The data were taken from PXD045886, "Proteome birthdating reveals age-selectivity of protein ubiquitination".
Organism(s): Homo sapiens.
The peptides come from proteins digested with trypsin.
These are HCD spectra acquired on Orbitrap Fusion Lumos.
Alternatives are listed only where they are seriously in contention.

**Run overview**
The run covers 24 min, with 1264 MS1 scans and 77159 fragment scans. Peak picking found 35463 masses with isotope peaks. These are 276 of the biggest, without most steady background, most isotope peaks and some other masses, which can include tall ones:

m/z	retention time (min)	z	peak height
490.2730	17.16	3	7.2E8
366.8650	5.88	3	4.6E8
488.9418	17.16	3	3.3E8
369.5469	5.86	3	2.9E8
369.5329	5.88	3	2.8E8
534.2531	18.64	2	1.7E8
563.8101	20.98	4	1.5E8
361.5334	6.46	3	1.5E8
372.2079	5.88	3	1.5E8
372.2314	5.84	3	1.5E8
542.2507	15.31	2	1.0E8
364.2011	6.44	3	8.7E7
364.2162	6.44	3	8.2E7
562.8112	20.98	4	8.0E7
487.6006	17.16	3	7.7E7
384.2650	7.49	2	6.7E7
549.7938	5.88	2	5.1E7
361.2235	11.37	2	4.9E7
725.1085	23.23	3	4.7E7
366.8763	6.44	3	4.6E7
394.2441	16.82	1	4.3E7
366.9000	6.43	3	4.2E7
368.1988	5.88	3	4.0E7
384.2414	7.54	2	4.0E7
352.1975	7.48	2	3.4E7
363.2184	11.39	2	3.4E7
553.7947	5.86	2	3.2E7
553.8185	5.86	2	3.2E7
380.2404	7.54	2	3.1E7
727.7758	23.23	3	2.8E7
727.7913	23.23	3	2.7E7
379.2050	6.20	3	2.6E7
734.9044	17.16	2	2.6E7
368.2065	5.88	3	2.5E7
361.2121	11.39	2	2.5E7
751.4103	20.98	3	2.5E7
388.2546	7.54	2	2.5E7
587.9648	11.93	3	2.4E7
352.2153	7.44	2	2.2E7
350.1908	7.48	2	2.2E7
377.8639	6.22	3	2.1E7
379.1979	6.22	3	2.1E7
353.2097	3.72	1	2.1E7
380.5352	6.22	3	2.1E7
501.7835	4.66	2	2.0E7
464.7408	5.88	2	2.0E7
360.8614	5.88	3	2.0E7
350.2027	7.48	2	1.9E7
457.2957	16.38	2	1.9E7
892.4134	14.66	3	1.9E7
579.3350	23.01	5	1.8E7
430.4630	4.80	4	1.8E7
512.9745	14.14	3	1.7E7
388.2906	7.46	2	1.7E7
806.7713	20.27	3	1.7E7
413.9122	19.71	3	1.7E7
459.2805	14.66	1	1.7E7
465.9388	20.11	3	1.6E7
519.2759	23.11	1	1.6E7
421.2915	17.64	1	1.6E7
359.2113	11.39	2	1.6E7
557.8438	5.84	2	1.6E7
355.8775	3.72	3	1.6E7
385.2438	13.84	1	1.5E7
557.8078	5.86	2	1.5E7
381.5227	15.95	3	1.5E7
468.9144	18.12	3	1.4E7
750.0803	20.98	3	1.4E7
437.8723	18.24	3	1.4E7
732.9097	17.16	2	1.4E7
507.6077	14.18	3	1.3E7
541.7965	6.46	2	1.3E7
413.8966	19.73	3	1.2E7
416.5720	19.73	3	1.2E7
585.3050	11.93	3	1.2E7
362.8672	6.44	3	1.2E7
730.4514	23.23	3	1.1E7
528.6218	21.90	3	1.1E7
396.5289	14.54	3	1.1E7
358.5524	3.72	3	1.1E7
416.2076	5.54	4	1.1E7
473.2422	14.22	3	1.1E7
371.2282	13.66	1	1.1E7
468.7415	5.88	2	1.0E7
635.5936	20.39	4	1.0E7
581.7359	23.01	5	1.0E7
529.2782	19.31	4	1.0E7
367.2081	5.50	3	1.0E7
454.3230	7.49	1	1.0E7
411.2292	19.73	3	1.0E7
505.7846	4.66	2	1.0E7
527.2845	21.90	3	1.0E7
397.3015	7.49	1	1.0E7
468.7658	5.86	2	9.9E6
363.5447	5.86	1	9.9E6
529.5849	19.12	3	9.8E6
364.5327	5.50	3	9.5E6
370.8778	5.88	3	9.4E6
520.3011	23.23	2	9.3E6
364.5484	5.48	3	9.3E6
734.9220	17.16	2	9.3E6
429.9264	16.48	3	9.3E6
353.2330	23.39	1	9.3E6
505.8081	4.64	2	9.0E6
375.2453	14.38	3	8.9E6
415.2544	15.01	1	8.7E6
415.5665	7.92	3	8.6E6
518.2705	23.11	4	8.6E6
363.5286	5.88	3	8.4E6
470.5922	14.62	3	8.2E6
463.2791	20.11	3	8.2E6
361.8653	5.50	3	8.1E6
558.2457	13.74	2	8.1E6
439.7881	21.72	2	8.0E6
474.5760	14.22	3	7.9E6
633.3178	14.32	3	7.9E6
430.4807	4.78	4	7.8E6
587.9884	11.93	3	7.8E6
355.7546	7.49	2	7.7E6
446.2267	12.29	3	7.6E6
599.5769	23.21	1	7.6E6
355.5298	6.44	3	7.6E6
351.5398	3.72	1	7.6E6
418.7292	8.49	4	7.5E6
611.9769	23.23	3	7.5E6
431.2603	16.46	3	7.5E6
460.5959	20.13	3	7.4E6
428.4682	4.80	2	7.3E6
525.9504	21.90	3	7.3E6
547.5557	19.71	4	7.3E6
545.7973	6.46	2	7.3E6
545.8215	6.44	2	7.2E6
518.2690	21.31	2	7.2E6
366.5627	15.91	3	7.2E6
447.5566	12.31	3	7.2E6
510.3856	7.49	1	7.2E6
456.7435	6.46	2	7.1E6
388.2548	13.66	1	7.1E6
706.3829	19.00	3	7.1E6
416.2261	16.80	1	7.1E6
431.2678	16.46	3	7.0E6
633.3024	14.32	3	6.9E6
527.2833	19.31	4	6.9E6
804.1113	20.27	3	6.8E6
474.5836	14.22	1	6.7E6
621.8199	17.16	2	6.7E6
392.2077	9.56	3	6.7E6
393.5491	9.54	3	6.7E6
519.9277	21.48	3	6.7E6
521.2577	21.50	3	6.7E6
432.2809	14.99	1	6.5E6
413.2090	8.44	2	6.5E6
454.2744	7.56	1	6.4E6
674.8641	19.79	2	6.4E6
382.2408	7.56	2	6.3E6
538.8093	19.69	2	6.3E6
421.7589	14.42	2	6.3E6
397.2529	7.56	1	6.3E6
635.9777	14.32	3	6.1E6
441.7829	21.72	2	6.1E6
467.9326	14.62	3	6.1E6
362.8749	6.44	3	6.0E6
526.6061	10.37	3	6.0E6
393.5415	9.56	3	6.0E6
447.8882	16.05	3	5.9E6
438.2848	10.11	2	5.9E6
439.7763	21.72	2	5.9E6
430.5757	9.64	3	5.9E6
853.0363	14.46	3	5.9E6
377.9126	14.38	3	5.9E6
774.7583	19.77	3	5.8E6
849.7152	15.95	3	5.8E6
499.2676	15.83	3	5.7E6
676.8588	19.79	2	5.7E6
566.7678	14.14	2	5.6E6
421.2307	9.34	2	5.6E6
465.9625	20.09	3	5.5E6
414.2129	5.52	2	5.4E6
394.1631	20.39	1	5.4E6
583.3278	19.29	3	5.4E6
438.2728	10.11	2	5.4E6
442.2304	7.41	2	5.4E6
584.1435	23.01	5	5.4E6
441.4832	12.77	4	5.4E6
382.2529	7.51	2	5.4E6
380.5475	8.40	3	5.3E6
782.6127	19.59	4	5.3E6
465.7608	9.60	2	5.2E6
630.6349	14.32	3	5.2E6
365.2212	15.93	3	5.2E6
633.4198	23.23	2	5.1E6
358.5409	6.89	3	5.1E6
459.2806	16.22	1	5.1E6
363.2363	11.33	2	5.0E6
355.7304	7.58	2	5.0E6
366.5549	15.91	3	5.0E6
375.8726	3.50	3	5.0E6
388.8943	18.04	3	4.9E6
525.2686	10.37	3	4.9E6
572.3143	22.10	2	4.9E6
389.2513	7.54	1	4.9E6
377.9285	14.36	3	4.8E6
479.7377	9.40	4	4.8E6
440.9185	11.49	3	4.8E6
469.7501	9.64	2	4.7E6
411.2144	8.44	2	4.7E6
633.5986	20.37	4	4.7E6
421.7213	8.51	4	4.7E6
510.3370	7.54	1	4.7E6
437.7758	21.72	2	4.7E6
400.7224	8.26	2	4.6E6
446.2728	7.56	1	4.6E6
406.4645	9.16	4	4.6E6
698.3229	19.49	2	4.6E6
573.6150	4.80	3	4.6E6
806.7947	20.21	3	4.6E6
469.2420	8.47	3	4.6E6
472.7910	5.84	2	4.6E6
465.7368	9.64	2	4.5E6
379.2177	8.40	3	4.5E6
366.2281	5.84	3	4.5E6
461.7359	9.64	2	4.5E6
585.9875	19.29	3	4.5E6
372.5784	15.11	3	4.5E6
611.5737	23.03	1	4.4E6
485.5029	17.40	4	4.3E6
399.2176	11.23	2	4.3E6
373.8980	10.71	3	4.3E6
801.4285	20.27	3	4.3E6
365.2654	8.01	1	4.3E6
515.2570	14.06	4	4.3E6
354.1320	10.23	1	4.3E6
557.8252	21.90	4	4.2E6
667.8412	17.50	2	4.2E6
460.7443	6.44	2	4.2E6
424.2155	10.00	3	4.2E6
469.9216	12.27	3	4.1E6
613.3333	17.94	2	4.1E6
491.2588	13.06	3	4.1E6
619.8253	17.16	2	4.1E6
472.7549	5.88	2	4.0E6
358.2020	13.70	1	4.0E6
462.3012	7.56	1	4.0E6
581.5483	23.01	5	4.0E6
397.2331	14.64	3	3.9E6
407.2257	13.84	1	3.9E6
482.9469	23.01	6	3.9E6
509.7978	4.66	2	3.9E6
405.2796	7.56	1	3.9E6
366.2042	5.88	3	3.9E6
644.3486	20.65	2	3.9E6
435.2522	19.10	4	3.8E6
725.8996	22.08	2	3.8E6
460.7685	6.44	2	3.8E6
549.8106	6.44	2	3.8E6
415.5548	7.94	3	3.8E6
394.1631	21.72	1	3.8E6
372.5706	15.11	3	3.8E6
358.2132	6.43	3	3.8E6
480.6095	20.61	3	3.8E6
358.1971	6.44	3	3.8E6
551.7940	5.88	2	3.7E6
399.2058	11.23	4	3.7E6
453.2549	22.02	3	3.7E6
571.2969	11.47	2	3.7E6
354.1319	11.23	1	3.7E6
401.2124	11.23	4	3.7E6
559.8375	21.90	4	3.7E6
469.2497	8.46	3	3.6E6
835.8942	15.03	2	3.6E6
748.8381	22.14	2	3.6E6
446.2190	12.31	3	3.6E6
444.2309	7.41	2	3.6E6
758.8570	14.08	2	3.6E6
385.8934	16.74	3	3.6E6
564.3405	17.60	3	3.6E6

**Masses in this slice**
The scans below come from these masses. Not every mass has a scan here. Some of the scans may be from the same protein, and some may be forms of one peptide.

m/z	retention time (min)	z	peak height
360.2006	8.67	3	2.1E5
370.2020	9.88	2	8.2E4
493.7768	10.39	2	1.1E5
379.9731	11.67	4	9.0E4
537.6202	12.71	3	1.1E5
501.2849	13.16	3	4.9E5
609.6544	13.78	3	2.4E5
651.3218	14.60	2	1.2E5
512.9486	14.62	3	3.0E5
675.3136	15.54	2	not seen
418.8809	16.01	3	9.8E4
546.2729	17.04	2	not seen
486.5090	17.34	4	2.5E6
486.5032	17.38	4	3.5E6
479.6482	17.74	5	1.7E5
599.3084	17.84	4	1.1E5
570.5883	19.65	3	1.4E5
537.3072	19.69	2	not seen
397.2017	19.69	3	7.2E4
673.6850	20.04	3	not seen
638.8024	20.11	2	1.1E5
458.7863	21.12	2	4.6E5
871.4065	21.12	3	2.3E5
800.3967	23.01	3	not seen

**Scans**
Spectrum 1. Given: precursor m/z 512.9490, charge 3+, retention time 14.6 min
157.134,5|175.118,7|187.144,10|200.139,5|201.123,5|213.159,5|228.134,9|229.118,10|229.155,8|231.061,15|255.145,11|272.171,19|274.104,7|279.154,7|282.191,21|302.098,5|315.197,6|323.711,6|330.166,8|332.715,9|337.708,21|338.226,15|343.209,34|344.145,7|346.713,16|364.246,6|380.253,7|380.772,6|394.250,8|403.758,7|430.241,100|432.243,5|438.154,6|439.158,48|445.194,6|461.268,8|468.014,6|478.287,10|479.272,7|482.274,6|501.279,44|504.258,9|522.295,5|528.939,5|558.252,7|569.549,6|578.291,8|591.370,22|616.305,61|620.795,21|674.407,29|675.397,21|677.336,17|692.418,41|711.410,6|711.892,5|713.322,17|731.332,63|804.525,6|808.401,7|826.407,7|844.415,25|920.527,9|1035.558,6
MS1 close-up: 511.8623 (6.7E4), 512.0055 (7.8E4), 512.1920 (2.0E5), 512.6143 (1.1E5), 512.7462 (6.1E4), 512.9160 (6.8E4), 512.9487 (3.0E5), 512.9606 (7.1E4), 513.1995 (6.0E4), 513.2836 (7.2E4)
Fragment annotation: -
Best candidate: unidentified

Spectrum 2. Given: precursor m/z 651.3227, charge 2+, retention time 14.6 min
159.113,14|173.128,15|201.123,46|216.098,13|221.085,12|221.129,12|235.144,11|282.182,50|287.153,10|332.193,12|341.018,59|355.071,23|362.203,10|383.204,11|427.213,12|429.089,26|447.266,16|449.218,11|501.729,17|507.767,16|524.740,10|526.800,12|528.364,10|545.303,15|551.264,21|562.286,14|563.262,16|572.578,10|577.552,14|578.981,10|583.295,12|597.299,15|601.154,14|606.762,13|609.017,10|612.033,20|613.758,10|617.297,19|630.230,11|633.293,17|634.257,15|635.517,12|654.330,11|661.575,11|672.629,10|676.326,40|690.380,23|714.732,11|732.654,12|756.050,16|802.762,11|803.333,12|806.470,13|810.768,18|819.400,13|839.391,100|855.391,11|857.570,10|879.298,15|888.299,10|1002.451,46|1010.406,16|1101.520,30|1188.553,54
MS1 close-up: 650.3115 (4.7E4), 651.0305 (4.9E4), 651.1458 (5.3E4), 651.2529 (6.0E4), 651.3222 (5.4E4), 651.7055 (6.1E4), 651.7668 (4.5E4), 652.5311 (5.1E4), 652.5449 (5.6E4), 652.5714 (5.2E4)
Fragment annotation:
* 362.203 = y4
* 562.286 = y6
* 676.326 = y7
* 839.391 = y8
* 1002.451 = y9
* 501.729 = y9 2+
* 1101.520 = y10
* 551.264 = y10 2+
* 1188.553 = y11
* 201.123 = b2
* 282.182 = b3-H2O
* 173.128 = a2
* 216.098 = internal TGG
Best candidate: ISVYYNEATGGK 99%
Protein: Tubulin beta chain (TUBB, P07437)

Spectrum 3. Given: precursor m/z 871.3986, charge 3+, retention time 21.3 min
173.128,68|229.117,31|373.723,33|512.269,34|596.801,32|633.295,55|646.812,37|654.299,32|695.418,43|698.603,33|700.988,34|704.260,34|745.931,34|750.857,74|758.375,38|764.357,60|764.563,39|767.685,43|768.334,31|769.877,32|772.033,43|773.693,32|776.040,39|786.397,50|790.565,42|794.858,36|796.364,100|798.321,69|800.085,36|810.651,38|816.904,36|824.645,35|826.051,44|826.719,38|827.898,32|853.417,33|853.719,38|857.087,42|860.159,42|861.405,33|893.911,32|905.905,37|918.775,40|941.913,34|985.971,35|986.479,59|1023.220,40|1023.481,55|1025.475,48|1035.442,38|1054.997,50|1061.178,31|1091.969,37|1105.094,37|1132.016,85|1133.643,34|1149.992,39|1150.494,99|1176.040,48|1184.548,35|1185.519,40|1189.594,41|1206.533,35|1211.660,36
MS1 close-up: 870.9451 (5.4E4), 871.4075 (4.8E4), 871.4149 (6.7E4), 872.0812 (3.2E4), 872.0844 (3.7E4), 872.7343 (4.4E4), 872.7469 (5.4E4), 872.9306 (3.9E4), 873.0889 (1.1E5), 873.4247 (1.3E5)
Fragment annotation:
* 633.295 = y5
* 796.364 = y6
* 941.913 = y16 2+
* 1149.992 = y20 2+
* 1206.533 = y21 2+
* 794.858 = b15 2+
* 173.128 = a2
* 1150.494 = y20 2+ M+1
Best candidate: SLLTEADAGHTEFTDEVYQNESR 75%
Protein: Myoferlin (MYOF, Q9NZM1), if the peptide is right

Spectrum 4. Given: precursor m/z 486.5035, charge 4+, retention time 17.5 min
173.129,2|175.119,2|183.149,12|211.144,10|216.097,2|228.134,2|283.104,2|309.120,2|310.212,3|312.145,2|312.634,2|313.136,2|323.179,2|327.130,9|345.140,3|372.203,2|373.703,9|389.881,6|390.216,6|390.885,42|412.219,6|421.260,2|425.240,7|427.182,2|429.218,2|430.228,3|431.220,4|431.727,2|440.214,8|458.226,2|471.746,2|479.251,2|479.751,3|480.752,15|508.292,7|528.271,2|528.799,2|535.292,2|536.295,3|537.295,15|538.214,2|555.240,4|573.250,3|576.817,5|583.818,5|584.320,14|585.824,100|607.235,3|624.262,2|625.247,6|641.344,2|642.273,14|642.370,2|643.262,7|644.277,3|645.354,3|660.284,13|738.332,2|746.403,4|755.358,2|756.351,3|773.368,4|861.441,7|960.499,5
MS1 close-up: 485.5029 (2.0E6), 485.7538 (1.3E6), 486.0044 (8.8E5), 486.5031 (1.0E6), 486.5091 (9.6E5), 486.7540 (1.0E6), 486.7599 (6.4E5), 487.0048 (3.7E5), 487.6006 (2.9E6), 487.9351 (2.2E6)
Fragment annotation: -
Best candidate: none found

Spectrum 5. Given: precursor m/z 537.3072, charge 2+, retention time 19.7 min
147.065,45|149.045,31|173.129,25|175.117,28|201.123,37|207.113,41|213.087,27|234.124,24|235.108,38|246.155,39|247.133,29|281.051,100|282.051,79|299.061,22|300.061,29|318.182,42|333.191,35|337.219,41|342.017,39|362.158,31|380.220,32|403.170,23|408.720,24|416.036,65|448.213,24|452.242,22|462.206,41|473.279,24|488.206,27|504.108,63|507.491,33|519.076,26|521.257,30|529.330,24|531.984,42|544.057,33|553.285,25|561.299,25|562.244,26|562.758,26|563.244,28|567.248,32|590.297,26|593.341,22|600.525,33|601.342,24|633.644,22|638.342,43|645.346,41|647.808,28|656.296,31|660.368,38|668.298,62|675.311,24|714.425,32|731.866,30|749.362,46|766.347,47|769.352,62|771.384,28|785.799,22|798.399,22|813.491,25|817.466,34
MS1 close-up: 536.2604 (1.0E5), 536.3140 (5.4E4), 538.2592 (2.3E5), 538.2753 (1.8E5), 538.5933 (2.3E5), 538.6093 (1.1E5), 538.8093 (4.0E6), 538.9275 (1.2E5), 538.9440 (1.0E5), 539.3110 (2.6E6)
Fragment annotation: -
Best candidate: unknown

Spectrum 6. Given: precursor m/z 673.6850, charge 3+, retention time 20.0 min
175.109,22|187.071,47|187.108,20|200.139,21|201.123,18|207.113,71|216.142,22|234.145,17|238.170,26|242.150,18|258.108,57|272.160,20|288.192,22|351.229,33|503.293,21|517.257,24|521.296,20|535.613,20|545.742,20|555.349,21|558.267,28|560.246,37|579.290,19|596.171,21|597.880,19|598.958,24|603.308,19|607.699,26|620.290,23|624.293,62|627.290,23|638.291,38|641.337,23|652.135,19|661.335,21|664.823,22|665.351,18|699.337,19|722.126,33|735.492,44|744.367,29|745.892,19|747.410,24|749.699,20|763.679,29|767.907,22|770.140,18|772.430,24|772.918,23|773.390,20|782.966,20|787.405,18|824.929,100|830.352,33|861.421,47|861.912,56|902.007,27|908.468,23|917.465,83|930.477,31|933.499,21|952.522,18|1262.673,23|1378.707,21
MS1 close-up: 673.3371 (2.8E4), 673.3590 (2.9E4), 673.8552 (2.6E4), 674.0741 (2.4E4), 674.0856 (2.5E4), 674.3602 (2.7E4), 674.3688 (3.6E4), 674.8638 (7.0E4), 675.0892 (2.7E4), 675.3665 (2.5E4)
Fragment annotation:
* 234.145 = y2
* 521.296 = y5
* 933.499 = y9
* 1262.673 = y11
* 745.892 = y13 2+
* 824.929 = y15 2+
* 187.071 = b2
* 258.108 = b3
* 579.290 = b11 2+
* 908.468 = y17-NH3 2+
Best candidate: GEALSALDSK(+114.04)ANNLSSLSK 75%; alternatively GEALSALDSKANNLSSLSK(+114.04) 25%
Same sequence; the site is what is uncertain.
Protein: Vesicle-trafficking protein SEC22b (SEC22B, O75396)

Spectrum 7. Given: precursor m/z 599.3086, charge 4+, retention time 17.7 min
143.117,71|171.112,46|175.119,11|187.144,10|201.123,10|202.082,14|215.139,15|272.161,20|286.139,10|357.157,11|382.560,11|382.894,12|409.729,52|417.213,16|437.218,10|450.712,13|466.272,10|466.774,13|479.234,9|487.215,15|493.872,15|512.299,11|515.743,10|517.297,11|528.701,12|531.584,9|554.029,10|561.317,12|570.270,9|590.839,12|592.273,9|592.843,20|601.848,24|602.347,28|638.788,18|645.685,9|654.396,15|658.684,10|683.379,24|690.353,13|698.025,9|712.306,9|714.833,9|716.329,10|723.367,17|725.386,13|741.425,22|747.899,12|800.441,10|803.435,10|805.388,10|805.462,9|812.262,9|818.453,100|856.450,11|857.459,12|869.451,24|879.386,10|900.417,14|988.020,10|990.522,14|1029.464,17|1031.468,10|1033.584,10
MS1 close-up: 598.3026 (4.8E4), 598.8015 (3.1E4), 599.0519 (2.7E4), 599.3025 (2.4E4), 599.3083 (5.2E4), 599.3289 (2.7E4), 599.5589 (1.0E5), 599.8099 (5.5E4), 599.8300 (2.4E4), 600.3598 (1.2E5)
Fragment annotation:
* 818.453 = y7
* 409.729 = y7 2+
* 466.272 = y8 2+
* 382.560 = y10 3+
* 601.848 = y11 2+
* 683.379 = y12 2+
* 747.899 = y13 2+
* 869.451 = y15 2+
* 990.522 = y16 2+
* 171.112 = b2
* 286.139 = b3
* 900.417 = b7
* 450.712 = b7 2+
* 1029.464 = b8
* 800.441 = y7-H2O
* 592.843 = y11-H2O 2+
* 143.117 = a2
* 187.144 = internal IT-CO
* 215.139 = internal IT
* 272.161 = internal GIT
* 487.215 = internal DEK(+114.04)
* 382.894 = y10 3+ M+1
* 602.347 = y11 2+ M+1
Best candidate: AVDEK(+114.04)GWEYGITIPPDHKPK 99%
Protein: Myoferlin (MYOF, Q9NZM1)

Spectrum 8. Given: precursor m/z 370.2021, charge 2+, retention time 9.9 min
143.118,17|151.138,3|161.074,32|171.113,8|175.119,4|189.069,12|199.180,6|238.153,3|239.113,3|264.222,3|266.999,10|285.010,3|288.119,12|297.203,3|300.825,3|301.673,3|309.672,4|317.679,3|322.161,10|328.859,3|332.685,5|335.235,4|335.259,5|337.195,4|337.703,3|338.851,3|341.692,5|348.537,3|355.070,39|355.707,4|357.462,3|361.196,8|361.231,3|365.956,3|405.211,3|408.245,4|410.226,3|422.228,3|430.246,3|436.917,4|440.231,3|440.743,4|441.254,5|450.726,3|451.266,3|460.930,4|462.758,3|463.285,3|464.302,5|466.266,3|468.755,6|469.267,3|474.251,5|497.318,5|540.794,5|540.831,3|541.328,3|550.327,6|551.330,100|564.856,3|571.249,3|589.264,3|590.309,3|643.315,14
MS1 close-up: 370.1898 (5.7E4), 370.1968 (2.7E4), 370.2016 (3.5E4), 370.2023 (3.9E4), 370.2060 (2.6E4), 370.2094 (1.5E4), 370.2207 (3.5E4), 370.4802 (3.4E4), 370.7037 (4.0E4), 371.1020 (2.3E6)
Fragment annotation:
* 151.138 = y1
* 264.222 = y2
* 335.259 = y3
* 464.302 = y4
* 551.330 = y5
* 341.692 = y6 2+
* 189.069 = b2
* 589.264 = b6
* 332.685 = y6-H2O 2+
* 571.249 = b6-H2O
* 161.074 = a2
* 361.196 = precursor-H2O 2+
* 288.119 = internal SEA
Best candidate: GMSEALK(+4.03) 99%
Protein: Mth938 domain-containing protein (AAMDC, Q9H7C9)

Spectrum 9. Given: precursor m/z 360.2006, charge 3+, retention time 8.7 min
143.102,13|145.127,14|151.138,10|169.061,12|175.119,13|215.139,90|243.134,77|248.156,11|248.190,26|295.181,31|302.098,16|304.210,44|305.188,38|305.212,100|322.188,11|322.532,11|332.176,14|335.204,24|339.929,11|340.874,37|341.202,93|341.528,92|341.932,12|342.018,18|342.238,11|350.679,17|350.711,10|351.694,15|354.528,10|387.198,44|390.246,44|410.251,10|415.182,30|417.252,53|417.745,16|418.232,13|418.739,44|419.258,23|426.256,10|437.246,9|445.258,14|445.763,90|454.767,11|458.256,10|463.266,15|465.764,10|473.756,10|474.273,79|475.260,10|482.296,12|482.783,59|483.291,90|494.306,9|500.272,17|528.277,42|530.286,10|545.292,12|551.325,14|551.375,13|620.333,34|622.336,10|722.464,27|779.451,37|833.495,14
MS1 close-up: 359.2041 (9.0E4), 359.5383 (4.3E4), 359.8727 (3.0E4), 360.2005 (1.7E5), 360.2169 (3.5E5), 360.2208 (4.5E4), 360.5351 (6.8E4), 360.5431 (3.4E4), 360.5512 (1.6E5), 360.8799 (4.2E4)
Fragment annotation: -
Best candidate: no reliable match

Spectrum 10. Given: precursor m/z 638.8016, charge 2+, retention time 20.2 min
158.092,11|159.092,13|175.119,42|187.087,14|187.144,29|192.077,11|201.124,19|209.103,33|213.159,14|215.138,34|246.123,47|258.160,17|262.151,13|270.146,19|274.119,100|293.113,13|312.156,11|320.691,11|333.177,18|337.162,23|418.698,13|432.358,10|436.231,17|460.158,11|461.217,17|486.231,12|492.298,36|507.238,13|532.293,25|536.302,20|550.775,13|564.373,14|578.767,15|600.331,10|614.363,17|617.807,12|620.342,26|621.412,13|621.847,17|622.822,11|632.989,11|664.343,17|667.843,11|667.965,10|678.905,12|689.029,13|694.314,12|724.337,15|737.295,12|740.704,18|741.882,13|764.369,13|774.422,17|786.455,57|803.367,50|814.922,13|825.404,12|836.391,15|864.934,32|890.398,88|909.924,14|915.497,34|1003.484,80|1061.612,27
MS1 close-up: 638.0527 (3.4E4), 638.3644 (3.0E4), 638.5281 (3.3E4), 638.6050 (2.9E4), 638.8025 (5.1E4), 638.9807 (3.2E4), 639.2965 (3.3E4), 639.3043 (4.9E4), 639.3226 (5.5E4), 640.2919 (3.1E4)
Fragment annotation:
* 175.119 = y1
* 262.151 = y2
* 803.367 = y6
* 890.398 = y7
* 1003.484 = y8
* 274.119 = b2
* 724.337 = b6
* 158.092 = y1-NH3
* 246.123 = a2
* 159.092 = imm. W
Best candidate: SWLSYSYQSR 99%
Protein: Splicing factor 3B subunit 3 (SF3B3, Q15393)

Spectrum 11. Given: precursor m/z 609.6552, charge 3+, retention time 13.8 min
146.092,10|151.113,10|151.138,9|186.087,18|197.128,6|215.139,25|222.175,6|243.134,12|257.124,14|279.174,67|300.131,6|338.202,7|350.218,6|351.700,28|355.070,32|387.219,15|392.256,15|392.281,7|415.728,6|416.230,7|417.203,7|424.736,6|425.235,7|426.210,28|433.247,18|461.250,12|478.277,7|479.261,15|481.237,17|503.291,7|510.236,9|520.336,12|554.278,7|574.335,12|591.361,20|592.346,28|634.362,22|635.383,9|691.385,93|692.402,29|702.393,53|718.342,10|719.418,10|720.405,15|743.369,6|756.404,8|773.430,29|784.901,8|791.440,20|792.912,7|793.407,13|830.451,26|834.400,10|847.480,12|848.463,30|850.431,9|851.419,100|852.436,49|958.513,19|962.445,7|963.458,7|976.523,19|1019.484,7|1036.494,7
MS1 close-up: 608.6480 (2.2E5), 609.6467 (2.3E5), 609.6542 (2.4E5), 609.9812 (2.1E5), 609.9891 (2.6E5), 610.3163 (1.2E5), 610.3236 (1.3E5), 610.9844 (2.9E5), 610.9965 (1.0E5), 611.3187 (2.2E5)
Fragment annotation:
* 151.138 = y1
* 222.175 = y2
* 392.281 = y4
* 520.336 = y5
* 554.278 = y11 2+
* 792.912 = y15 2+
* 243.134 = b2
* 479.261 = b4
* 592.346 = b5
* 720.405 = b6
* 791.440 = b7
* 848.463 = b8
* 424.736 = b8 2+
* 976.523 = b9
* 718.342 = b13 2+
* 834.400 = y8-NH3
* 1019.484 = y10-NH3
* 461.250 = b4-H2O
* 574.335 = b5-H2O
* 702.393 = b6-H2O
* 351.700 = b6-H2O 2+
* 773.430 = b7-H2O
* 387.219 = b7-H2O 2+
* 830.451 = b8-H2O
* 415.728 = b8-H2O 2+
* 958.513 = b9-H2O
* 215.139 = a2
* 186.087 = internal GQ
* 257.124 = internal QAG
* 300.131 = internal GNQ
* 350.218 = internal IVH
* 478.277 = internal VHIQ
* 416.230 = b8-H2O 2+ M+1
Best candidate: EIVHIQAGQC(+57.02)GNQIGAK(+4.03) 50%; alternatively EIVHLQAGQC(+57.02)GNQIGAK(+4.03) 50%
Leucine and isoleucine cannot be told apart here.
Protein: Tubulin beta chain (TUBB, P07437) (or a close relative)

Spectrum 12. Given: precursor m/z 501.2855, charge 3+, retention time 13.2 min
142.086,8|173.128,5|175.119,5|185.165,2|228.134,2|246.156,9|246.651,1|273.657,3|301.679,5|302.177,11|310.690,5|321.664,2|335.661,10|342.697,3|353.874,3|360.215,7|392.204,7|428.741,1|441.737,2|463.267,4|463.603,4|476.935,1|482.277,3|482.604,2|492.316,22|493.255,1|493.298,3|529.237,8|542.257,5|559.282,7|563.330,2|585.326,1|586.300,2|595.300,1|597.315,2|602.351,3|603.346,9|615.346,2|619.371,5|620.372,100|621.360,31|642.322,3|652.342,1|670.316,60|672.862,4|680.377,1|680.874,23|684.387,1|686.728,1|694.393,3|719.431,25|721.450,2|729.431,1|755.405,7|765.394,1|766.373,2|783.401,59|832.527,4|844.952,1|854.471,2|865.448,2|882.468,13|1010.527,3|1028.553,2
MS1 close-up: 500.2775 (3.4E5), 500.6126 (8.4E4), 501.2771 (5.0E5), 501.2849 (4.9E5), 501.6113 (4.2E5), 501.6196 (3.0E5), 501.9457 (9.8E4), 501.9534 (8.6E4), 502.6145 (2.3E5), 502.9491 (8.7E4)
Fragment annotation: -
Best candidate: none found

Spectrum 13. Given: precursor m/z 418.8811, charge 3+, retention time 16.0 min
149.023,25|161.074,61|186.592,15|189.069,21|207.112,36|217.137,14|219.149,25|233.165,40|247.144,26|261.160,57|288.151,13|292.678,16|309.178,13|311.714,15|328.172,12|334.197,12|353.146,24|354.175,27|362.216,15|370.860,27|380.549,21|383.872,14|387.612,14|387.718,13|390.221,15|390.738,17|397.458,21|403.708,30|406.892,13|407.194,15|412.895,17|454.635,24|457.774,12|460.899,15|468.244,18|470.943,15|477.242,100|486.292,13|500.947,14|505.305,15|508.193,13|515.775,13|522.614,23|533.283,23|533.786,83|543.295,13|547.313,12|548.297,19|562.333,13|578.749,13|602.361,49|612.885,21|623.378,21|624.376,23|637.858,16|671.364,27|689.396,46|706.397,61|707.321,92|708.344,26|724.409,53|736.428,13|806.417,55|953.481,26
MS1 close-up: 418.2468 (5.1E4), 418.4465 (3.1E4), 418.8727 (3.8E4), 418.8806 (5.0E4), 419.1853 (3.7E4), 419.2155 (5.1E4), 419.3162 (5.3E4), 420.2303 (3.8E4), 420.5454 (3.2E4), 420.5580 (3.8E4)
Fragment annotation:
* 547.313 = y5
* 354.175 = y6 2+
* 806.417 = y7
* 403.708 = y7 2+
* 953.481 = y8
* 477.242 = y8 2+
* 533.786 = y9 2+
* 189.069 = b2
* 548.297 = b5
* 468.244 = y8-H2O 2+
* 161.074 = a2
Best candidate: GMIFVC(+57.02)SATHK(+4.03) 98%
Protein: Splicing factor 3B subunit 3 (SF3B3, Q15393)

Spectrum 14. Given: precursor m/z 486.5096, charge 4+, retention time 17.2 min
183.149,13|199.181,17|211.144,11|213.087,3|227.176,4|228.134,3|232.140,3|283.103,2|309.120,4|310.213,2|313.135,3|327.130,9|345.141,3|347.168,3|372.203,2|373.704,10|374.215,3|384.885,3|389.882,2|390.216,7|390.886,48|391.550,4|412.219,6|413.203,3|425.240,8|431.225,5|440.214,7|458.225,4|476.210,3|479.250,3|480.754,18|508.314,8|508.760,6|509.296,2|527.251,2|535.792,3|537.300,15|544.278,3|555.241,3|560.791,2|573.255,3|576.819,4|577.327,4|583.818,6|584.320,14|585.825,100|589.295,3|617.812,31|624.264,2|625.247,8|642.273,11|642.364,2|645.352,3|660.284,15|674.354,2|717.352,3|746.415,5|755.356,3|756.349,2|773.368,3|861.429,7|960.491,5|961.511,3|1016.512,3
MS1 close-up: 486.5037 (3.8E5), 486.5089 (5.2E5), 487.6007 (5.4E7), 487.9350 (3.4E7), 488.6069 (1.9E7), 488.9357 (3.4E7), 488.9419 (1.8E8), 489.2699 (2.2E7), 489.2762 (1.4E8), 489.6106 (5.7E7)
Fragment annotation: -
Best candidate: unknown

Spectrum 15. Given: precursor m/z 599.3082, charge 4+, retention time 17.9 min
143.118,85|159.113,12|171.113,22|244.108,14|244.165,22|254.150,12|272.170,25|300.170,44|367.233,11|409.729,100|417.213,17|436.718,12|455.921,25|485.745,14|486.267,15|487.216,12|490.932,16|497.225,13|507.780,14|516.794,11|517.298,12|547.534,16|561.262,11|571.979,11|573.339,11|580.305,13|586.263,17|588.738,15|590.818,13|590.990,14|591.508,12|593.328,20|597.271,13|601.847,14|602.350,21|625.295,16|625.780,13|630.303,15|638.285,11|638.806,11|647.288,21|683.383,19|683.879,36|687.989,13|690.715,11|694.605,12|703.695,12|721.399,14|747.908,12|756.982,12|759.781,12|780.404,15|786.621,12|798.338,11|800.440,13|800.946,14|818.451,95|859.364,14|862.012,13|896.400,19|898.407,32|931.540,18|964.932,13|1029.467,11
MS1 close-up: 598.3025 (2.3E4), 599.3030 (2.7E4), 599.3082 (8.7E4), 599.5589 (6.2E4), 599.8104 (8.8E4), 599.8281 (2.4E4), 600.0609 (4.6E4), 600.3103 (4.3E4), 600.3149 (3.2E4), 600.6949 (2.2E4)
Same precursor as scan 7 and at about the same time. Shared peaks include that scan's b2, b8, y7, y7 2+, y11 2+, y12 2+ and y13 2+.
Fragment annotation:
* 244.165 = y2
* 721.399 = y6
* 818.451 = y7
* 409.729 = y7 2+
* 931.540 = y8
* 516.794 = y9 2+
* 573.339 = y10 2+
* 601.847 = y11 2+
* 683.383 = y12 2+
* 455.921 = y12 3+
* 747.908 = y13 2+
* 703.695 = y17 3+
* 171.113 = b2
* 1029.467 = b8
* 800.440 = y7-H2O
* 593.328 = y11-NH3 2+
* 143.118 = a2
* 244.108 = internal GW
* 487.216 = internal DEK(+114.04)
* 517.298 = y9 2+ M+1
* 602.350 = y11 2+ M+1
Best candidate: AVDEK(+114.04)GWEYGITIPPDHKPK 99%
Protein: Myoferlin (MYOF, Q9NZM1)

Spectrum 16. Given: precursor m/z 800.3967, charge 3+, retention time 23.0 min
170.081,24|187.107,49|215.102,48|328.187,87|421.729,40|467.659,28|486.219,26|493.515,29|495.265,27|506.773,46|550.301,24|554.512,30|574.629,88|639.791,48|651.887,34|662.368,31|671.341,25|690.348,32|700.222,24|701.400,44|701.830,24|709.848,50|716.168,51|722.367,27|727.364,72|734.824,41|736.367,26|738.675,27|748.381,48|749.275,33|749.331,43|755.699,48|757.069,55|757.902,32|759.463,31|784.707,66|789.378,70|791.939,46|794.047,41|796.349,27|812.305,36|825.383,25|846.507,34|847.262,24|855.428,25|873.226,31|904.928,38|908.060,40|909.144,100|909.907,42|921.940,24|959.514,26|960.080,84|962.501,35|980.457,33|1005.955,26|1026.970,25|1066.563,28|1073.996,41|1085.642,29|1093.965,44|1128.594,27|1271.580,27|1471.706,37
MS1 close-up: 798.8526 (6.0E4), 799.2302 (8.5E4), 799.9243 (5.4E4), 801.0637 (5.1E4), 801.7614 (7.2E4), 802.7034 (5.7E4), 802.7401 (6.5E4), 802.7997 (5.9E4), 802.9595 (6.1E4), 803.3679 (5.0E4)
Fragment annotation:
* 855.428 = y7
* 1271.580 = y11
* 1471.706 = y13
* 921.940 = y15 2+
* 215.102 = b2
* 328.187 = b3
* 187.107 = a2
Best candidate: DVILDEK(+114.04)SITGEEMSDIYVK selected as M+1 55%; alternatively DVILDEKSITGEEMSDIYVK(+114.04) selected as M+1 5%
Same sequence; the site is what is uncertain.
Protein: Myoferlin (MYOF, Q9NZM1), if the peptide is right

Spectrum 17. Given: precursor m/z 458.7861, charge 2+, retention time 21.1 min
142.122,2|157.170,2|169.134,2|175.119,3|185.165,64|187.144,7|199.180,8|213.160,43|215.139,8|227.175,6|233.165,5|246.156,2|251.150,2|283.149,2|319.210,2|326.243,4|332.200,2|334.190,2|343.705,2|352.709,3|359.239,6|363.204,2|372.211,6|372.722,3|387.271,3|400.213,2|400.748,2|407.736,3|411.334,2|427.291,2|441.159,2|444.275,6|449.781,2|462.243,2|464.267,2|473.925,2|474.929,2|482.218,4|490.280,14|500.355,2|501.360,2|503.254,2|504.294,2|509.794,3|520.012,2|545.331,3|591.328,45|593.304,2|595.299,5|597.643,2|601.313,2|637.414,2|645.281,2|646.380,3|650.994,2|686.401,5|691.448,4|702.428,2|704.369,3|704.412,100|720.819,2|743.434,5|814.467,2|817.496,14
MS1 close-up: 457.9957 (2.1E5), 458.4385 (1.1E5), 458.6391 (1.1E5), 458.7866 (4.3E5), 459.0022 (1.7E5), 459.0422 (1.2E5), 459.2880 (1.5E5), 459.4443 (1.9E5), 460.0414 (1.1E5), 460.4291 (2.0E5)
Fragment annotation:
* 175.119 = y1
* 246.156 = y2
* 359.239 = y3
* 490.280 = y4
* 591.328 = y5
* 704.412 = y6
* 352.709 = y6 2+
* 817.496 = y7
* 213.160 = b2
* 326.243 = b3
* 427.291 = b4
* 686.401 = y6-H2O
* 343.705 = y6-H2O 2+
* 185.165 = a2
* 449.781 = precursor-H2O 2+
* 187.144 = internal LT-CO
* 199.180 = internal LL-CO
* 215.139 = internal LT
* 227.175 = internal LL
Best candidate: VLLTMIAR 99%
Protein: Vesicle-trafficking protein SEC22b (SEC22B, O75396)

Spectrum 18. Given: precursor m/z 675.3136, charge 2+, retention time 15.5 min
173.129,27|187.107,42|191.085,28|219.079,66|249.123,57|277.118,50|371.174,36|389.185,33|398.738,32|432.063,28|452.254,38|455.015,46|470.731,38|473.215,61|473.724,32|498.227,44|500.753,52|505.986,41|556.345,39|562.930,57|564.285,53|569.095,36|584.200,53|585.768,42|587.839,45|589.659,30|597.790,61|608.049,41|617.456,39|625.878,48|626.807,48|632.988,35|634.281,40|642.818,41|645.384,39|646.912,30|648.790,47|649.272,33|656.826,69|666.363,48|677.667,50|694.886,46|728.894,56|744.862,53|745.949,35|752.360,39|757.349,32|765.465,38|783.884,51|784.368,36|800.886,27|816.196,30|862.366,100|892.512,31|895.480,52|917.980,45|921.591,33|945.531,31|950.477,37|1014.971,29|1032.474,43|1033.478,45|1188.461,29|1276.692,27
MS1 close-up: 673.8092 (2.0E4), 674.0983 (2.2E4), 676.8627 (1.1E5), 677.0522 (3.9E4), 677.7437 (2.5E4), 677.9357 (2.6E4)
Fragment annotation:
* 862.366 = y8
* 1032.474 = y10
* 219.079 = b2
* 389.185 = b4
* 371.174 = b4-H2O
* 191.085 = a2
* 1033.478 = y10 M+1
Best candidate: SMVAVMDSDTTGK(+8.01) 50%
Protein: Calpain small subunit 1 (CAPNS1, P04632), if the peptide is right

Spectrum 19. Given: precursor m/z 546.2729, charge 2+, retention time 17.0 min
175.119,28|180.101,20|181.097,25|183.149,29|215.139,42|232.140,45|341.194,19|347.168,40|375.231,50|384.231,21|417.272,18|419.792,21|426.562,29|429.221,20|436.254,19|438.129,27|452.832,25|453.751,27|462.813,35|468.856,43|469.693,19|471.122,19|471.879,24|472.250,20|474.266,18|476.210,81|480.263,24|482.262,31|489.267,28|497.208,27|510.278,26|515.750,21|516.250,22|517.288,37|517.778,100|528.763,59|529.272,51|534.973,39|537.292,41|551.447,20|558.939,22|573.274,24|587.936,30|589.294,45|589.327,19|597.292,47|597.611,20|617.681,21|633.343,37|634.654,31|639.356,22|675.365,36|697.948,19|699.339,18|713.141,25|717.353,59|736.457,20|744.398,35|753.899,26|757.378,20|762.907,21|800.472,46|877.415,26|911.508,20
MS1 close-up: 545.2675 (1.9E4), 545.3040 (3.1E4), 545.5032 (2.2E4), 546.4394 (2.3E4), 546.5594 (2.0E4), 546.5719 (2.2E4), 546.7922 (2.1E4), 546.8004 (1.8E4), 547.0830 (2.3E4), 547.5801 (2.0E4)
Fragment annotation: -
Best candidate: unknown

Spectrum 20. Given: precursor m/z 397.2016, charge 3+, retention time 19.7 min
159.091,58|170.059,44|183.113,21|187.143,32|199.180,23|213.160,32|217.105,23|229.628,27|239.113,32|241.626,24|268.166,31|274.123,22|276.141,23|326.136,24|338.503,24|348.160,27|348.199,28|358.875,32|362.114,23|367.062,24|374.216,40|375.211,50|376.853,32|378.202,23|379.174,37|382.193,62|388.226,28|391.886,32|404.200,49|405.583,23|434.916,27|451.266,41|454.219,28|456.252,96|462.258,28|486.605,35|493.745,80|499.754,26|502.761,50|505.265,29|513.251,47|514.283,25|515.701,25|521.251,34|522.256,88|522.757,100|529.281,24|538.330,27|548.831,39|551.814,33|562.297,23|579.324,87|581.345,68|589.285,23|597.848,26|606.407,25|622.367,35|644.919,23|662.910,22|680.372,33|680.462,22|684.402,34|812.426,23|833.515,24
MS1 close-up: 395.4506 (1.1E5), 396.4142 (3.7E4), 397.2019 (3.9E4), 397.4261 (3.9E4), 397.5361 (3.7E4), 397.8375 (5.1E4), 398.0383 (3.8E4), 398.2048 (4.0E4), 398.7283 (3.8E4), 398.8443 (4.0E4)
Fragment annotation:
* 451.266 = y3
* 579.324 = y5
* 680.372 = y6
* 562.297 = y5-NH3
* 493.745 = y8-NH3 2+
* 159.091 = imm. W
Best candidate: WWHTGALYR 30%

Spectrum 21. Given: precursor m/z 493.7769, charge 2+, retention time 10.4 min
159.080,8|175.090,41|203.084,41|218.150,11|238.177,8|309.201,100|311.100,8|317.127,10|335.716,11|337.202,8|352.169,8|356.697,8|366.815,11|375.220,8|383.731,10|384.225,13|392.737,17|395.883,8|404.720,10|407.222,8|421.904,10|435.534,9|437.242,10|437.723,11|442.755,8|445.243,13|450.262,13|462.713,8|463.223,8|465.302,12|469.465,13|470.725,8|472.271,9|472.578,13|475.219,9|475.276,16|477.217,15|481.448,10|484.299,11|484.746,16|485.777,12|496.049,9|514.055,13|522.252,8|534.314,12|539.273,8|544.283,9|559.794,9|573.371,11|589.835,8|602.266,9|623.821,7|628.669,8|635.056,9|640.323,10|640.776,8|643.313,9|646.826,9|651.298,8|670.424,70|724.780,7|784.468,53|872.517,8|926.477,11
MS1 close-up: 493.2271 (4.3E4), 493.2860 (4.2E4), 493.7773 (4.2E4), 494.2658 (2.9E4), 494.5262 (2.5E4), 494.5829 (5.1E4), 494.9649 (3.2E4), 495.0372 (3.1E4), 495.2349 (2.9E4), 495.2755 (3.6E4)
Fragment annotation:
* 218.150 = y2
* 573.371 = y4
* 670.424 = y5
* 335.716 = y5 2+
* 784.468 = y6
* 392.737 = y6 2+
* 203.084 = b2
* 317.127 = b3
* 384.225 = y6-NH3 2+
* 175.090 = a2
Best candidate: AMNPLK(+114.04)AK 95%
Protein: Myoferlin (MYOF, Q9NZM1)

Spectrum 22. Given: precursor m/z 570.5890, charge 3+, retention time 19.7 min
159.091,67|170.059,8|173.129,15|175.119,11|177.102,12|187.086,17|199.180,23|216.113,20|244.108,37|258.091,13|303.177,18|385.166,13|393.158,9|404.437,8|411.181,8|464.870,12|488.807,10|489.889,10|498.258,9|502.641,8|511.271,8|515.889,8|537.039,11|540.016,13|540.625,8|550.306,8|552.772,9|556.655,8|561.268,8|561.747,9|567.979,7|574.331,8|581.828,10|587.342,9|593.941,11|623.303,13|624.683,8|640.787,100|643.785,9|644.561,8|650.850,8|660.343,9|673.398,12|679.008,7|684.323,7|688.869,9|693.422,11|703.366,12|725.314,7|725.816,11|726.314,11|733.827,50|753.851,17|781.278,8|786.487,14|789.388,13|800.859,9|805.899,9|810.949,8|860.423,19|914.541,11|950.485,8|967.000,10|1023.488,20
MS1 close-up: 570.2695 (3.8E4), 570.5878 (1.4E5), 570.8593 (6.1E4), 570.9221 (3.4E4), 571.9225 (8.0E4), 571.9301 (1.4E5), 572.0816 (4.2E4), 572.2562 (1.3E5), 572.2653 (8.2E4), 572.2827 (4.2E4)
Fragment annotation:
* 175.119 = y1
* 303.177 = y3
* 660.343 = y5
* 789.388 = y6
* 860.423 = y7
* 1023.488 = y8
* 640.787 = y10 2+
* 733.827 = y11 2+
* 244.108 = b2
* 725.314 = y11-NH3 2+
* 216.113 = a2
* 258.091 = internal PC(+57.02)
* 159.091 = imm. W
* 725.816 = y11-NH3 2+ M+1
* 726.314 = y11-NH3 2+ M+2
Best candidate: GWWPC(+57.02)YAEK(+114.04)DGAR 99%
Protein: Myoferlin (MYOF, Q9NZM1)

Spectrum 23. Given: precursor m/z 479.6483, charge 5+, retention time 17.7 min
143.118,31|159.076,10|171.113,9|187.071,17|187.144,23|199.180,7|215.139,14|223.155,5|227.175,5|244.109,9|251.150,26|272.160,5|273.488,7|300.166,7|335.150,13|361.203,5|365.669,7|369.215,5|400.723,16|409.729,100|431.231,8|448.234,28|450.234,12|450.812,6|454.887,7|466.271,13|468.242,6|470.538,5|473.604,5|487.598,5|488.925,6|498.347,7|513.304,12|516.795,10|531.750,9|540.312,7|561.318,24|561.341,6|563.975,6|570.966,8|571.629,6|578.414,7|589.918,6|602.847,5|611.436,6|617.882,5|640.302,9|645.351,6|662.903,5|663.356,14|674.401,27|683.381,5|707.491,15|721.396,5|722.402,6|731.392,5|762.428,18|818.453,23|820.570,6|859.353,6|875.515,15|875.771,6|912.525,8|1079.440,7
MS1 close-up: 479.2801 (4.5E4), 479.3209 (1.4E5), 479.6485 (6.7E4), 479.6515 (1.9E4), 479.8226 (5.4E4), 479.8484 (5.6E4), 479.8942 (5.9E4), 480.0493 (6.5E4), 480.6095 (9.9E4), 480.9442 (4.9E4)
The same neutral mass as scan 7, in a different charge state and at about the same time. Recurring here: that scan's b2, y7, y7 2+, y8 2+ and y12 2+.
Fragment annotation:
* 721.396 = y6
* 361.203 = y6 2+
* 818.453 = y7
* 409.729 = y7 2+
* 273.488 = y7 3+
* 466.271 = y8 2+
* 516.795 = y9 2+
* 683.381 = y12 2+
* 171.113 = b2
* 400.723 = y7-H2O 2+
* 143.118 = a2
* 272.160 = internal GIT
Best candidate: AVDEK(+114.04)GWEYGITIPPDHKPK 90%
Protein: Myoferlin (MYOF, Q9NZM1)

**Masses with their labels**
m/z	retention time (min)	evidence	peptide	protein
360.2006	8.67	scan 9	unknown	-
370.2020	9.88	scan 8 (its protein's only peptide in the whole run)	GMSEALK(+4.03)	AAMDC (rests on one peptide)
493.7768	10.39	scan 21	AMNPLK(+114.04)AK	MYOF
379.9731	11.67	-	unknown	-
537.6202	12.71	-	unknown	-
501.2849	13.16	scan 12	unknown	-
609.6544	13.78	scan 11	EIVHIQAGQC(+57.02)GNQIGAK(+4.03) (I or L uncertain)	TUBB (or a close relative)
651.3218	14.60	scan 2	ISVYYNEATGGK	TUBB
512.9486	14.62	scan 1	unknown	-
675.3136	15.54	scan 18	SMVAVMDSDTTGK(+8.01) (uncertain)	CAPNS1, if the peptide is right
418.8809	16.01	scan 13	GMIFVC(+57.02)SATHK(+4.03)	SF3B3
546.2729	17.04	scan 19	unknown	-
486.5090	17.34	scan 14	unknown	-
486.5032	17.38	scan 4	unknown	-
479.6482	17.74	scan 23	AVDEK(+114.04)GWEYGITIPPDHKPK	MYOF
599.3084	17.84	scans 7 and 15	AVDEK(+114.04)GWEYGITIPPDHKPK	MYOF
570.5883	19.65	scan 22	GWWPC(+57.02)YAEK(+114.04)DGAR	MYOF
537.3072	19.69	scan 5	unknown	-
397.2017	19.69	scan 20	WWHTGALYR (only a guess)	-
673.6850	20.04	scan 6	GEALSALDSK(+114.04)ANNLSSLSK (site uncertain)	SEC22B
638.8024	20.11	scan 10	SWLSYSYQSR	SF3B3
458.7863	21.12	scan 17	VLLTMIAR	SEC22B
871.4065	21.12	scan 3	SLLTEADAGHTEFTDEVYQNESR (uncertain)	MYOF, if the peptide is right
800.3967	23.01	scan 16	DVILDEK(+114.04)SITGEEMSDIYVK selected as M+1 (uncertain)	MYOF, if the peptide is right

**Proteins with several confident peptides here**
- Scans 2 and 11: 2 peptides of Tubulin beta chain (TUBB, P07437). These scans cover residues 3-19 and 47-58 of its 444 residues. 1 of the peptides could also come from a close relative.
- Scans 6 and 17: 2 peptides of Vesicle-trafficking protein SEC22b (SEC22B, O75396). These scans cover residues 2-9 and 160-178 of its 215 residues.
- Scans 7, 15, 21, 22 and 23: 3 peptides of Myoferlin (MYOF, Q9NZM1). These scans cover residues 987-1006, 1929-1936 and 1948-1960 of its 2061 residues. Scans 3 and 16 may belong here too.
- Scans 10 and 13: 2 peptides of Splicing factor 3B subunit 3 (SF3B3, Q15393). These scans cover residues 284-294 and 719-728 of its 1217 residues.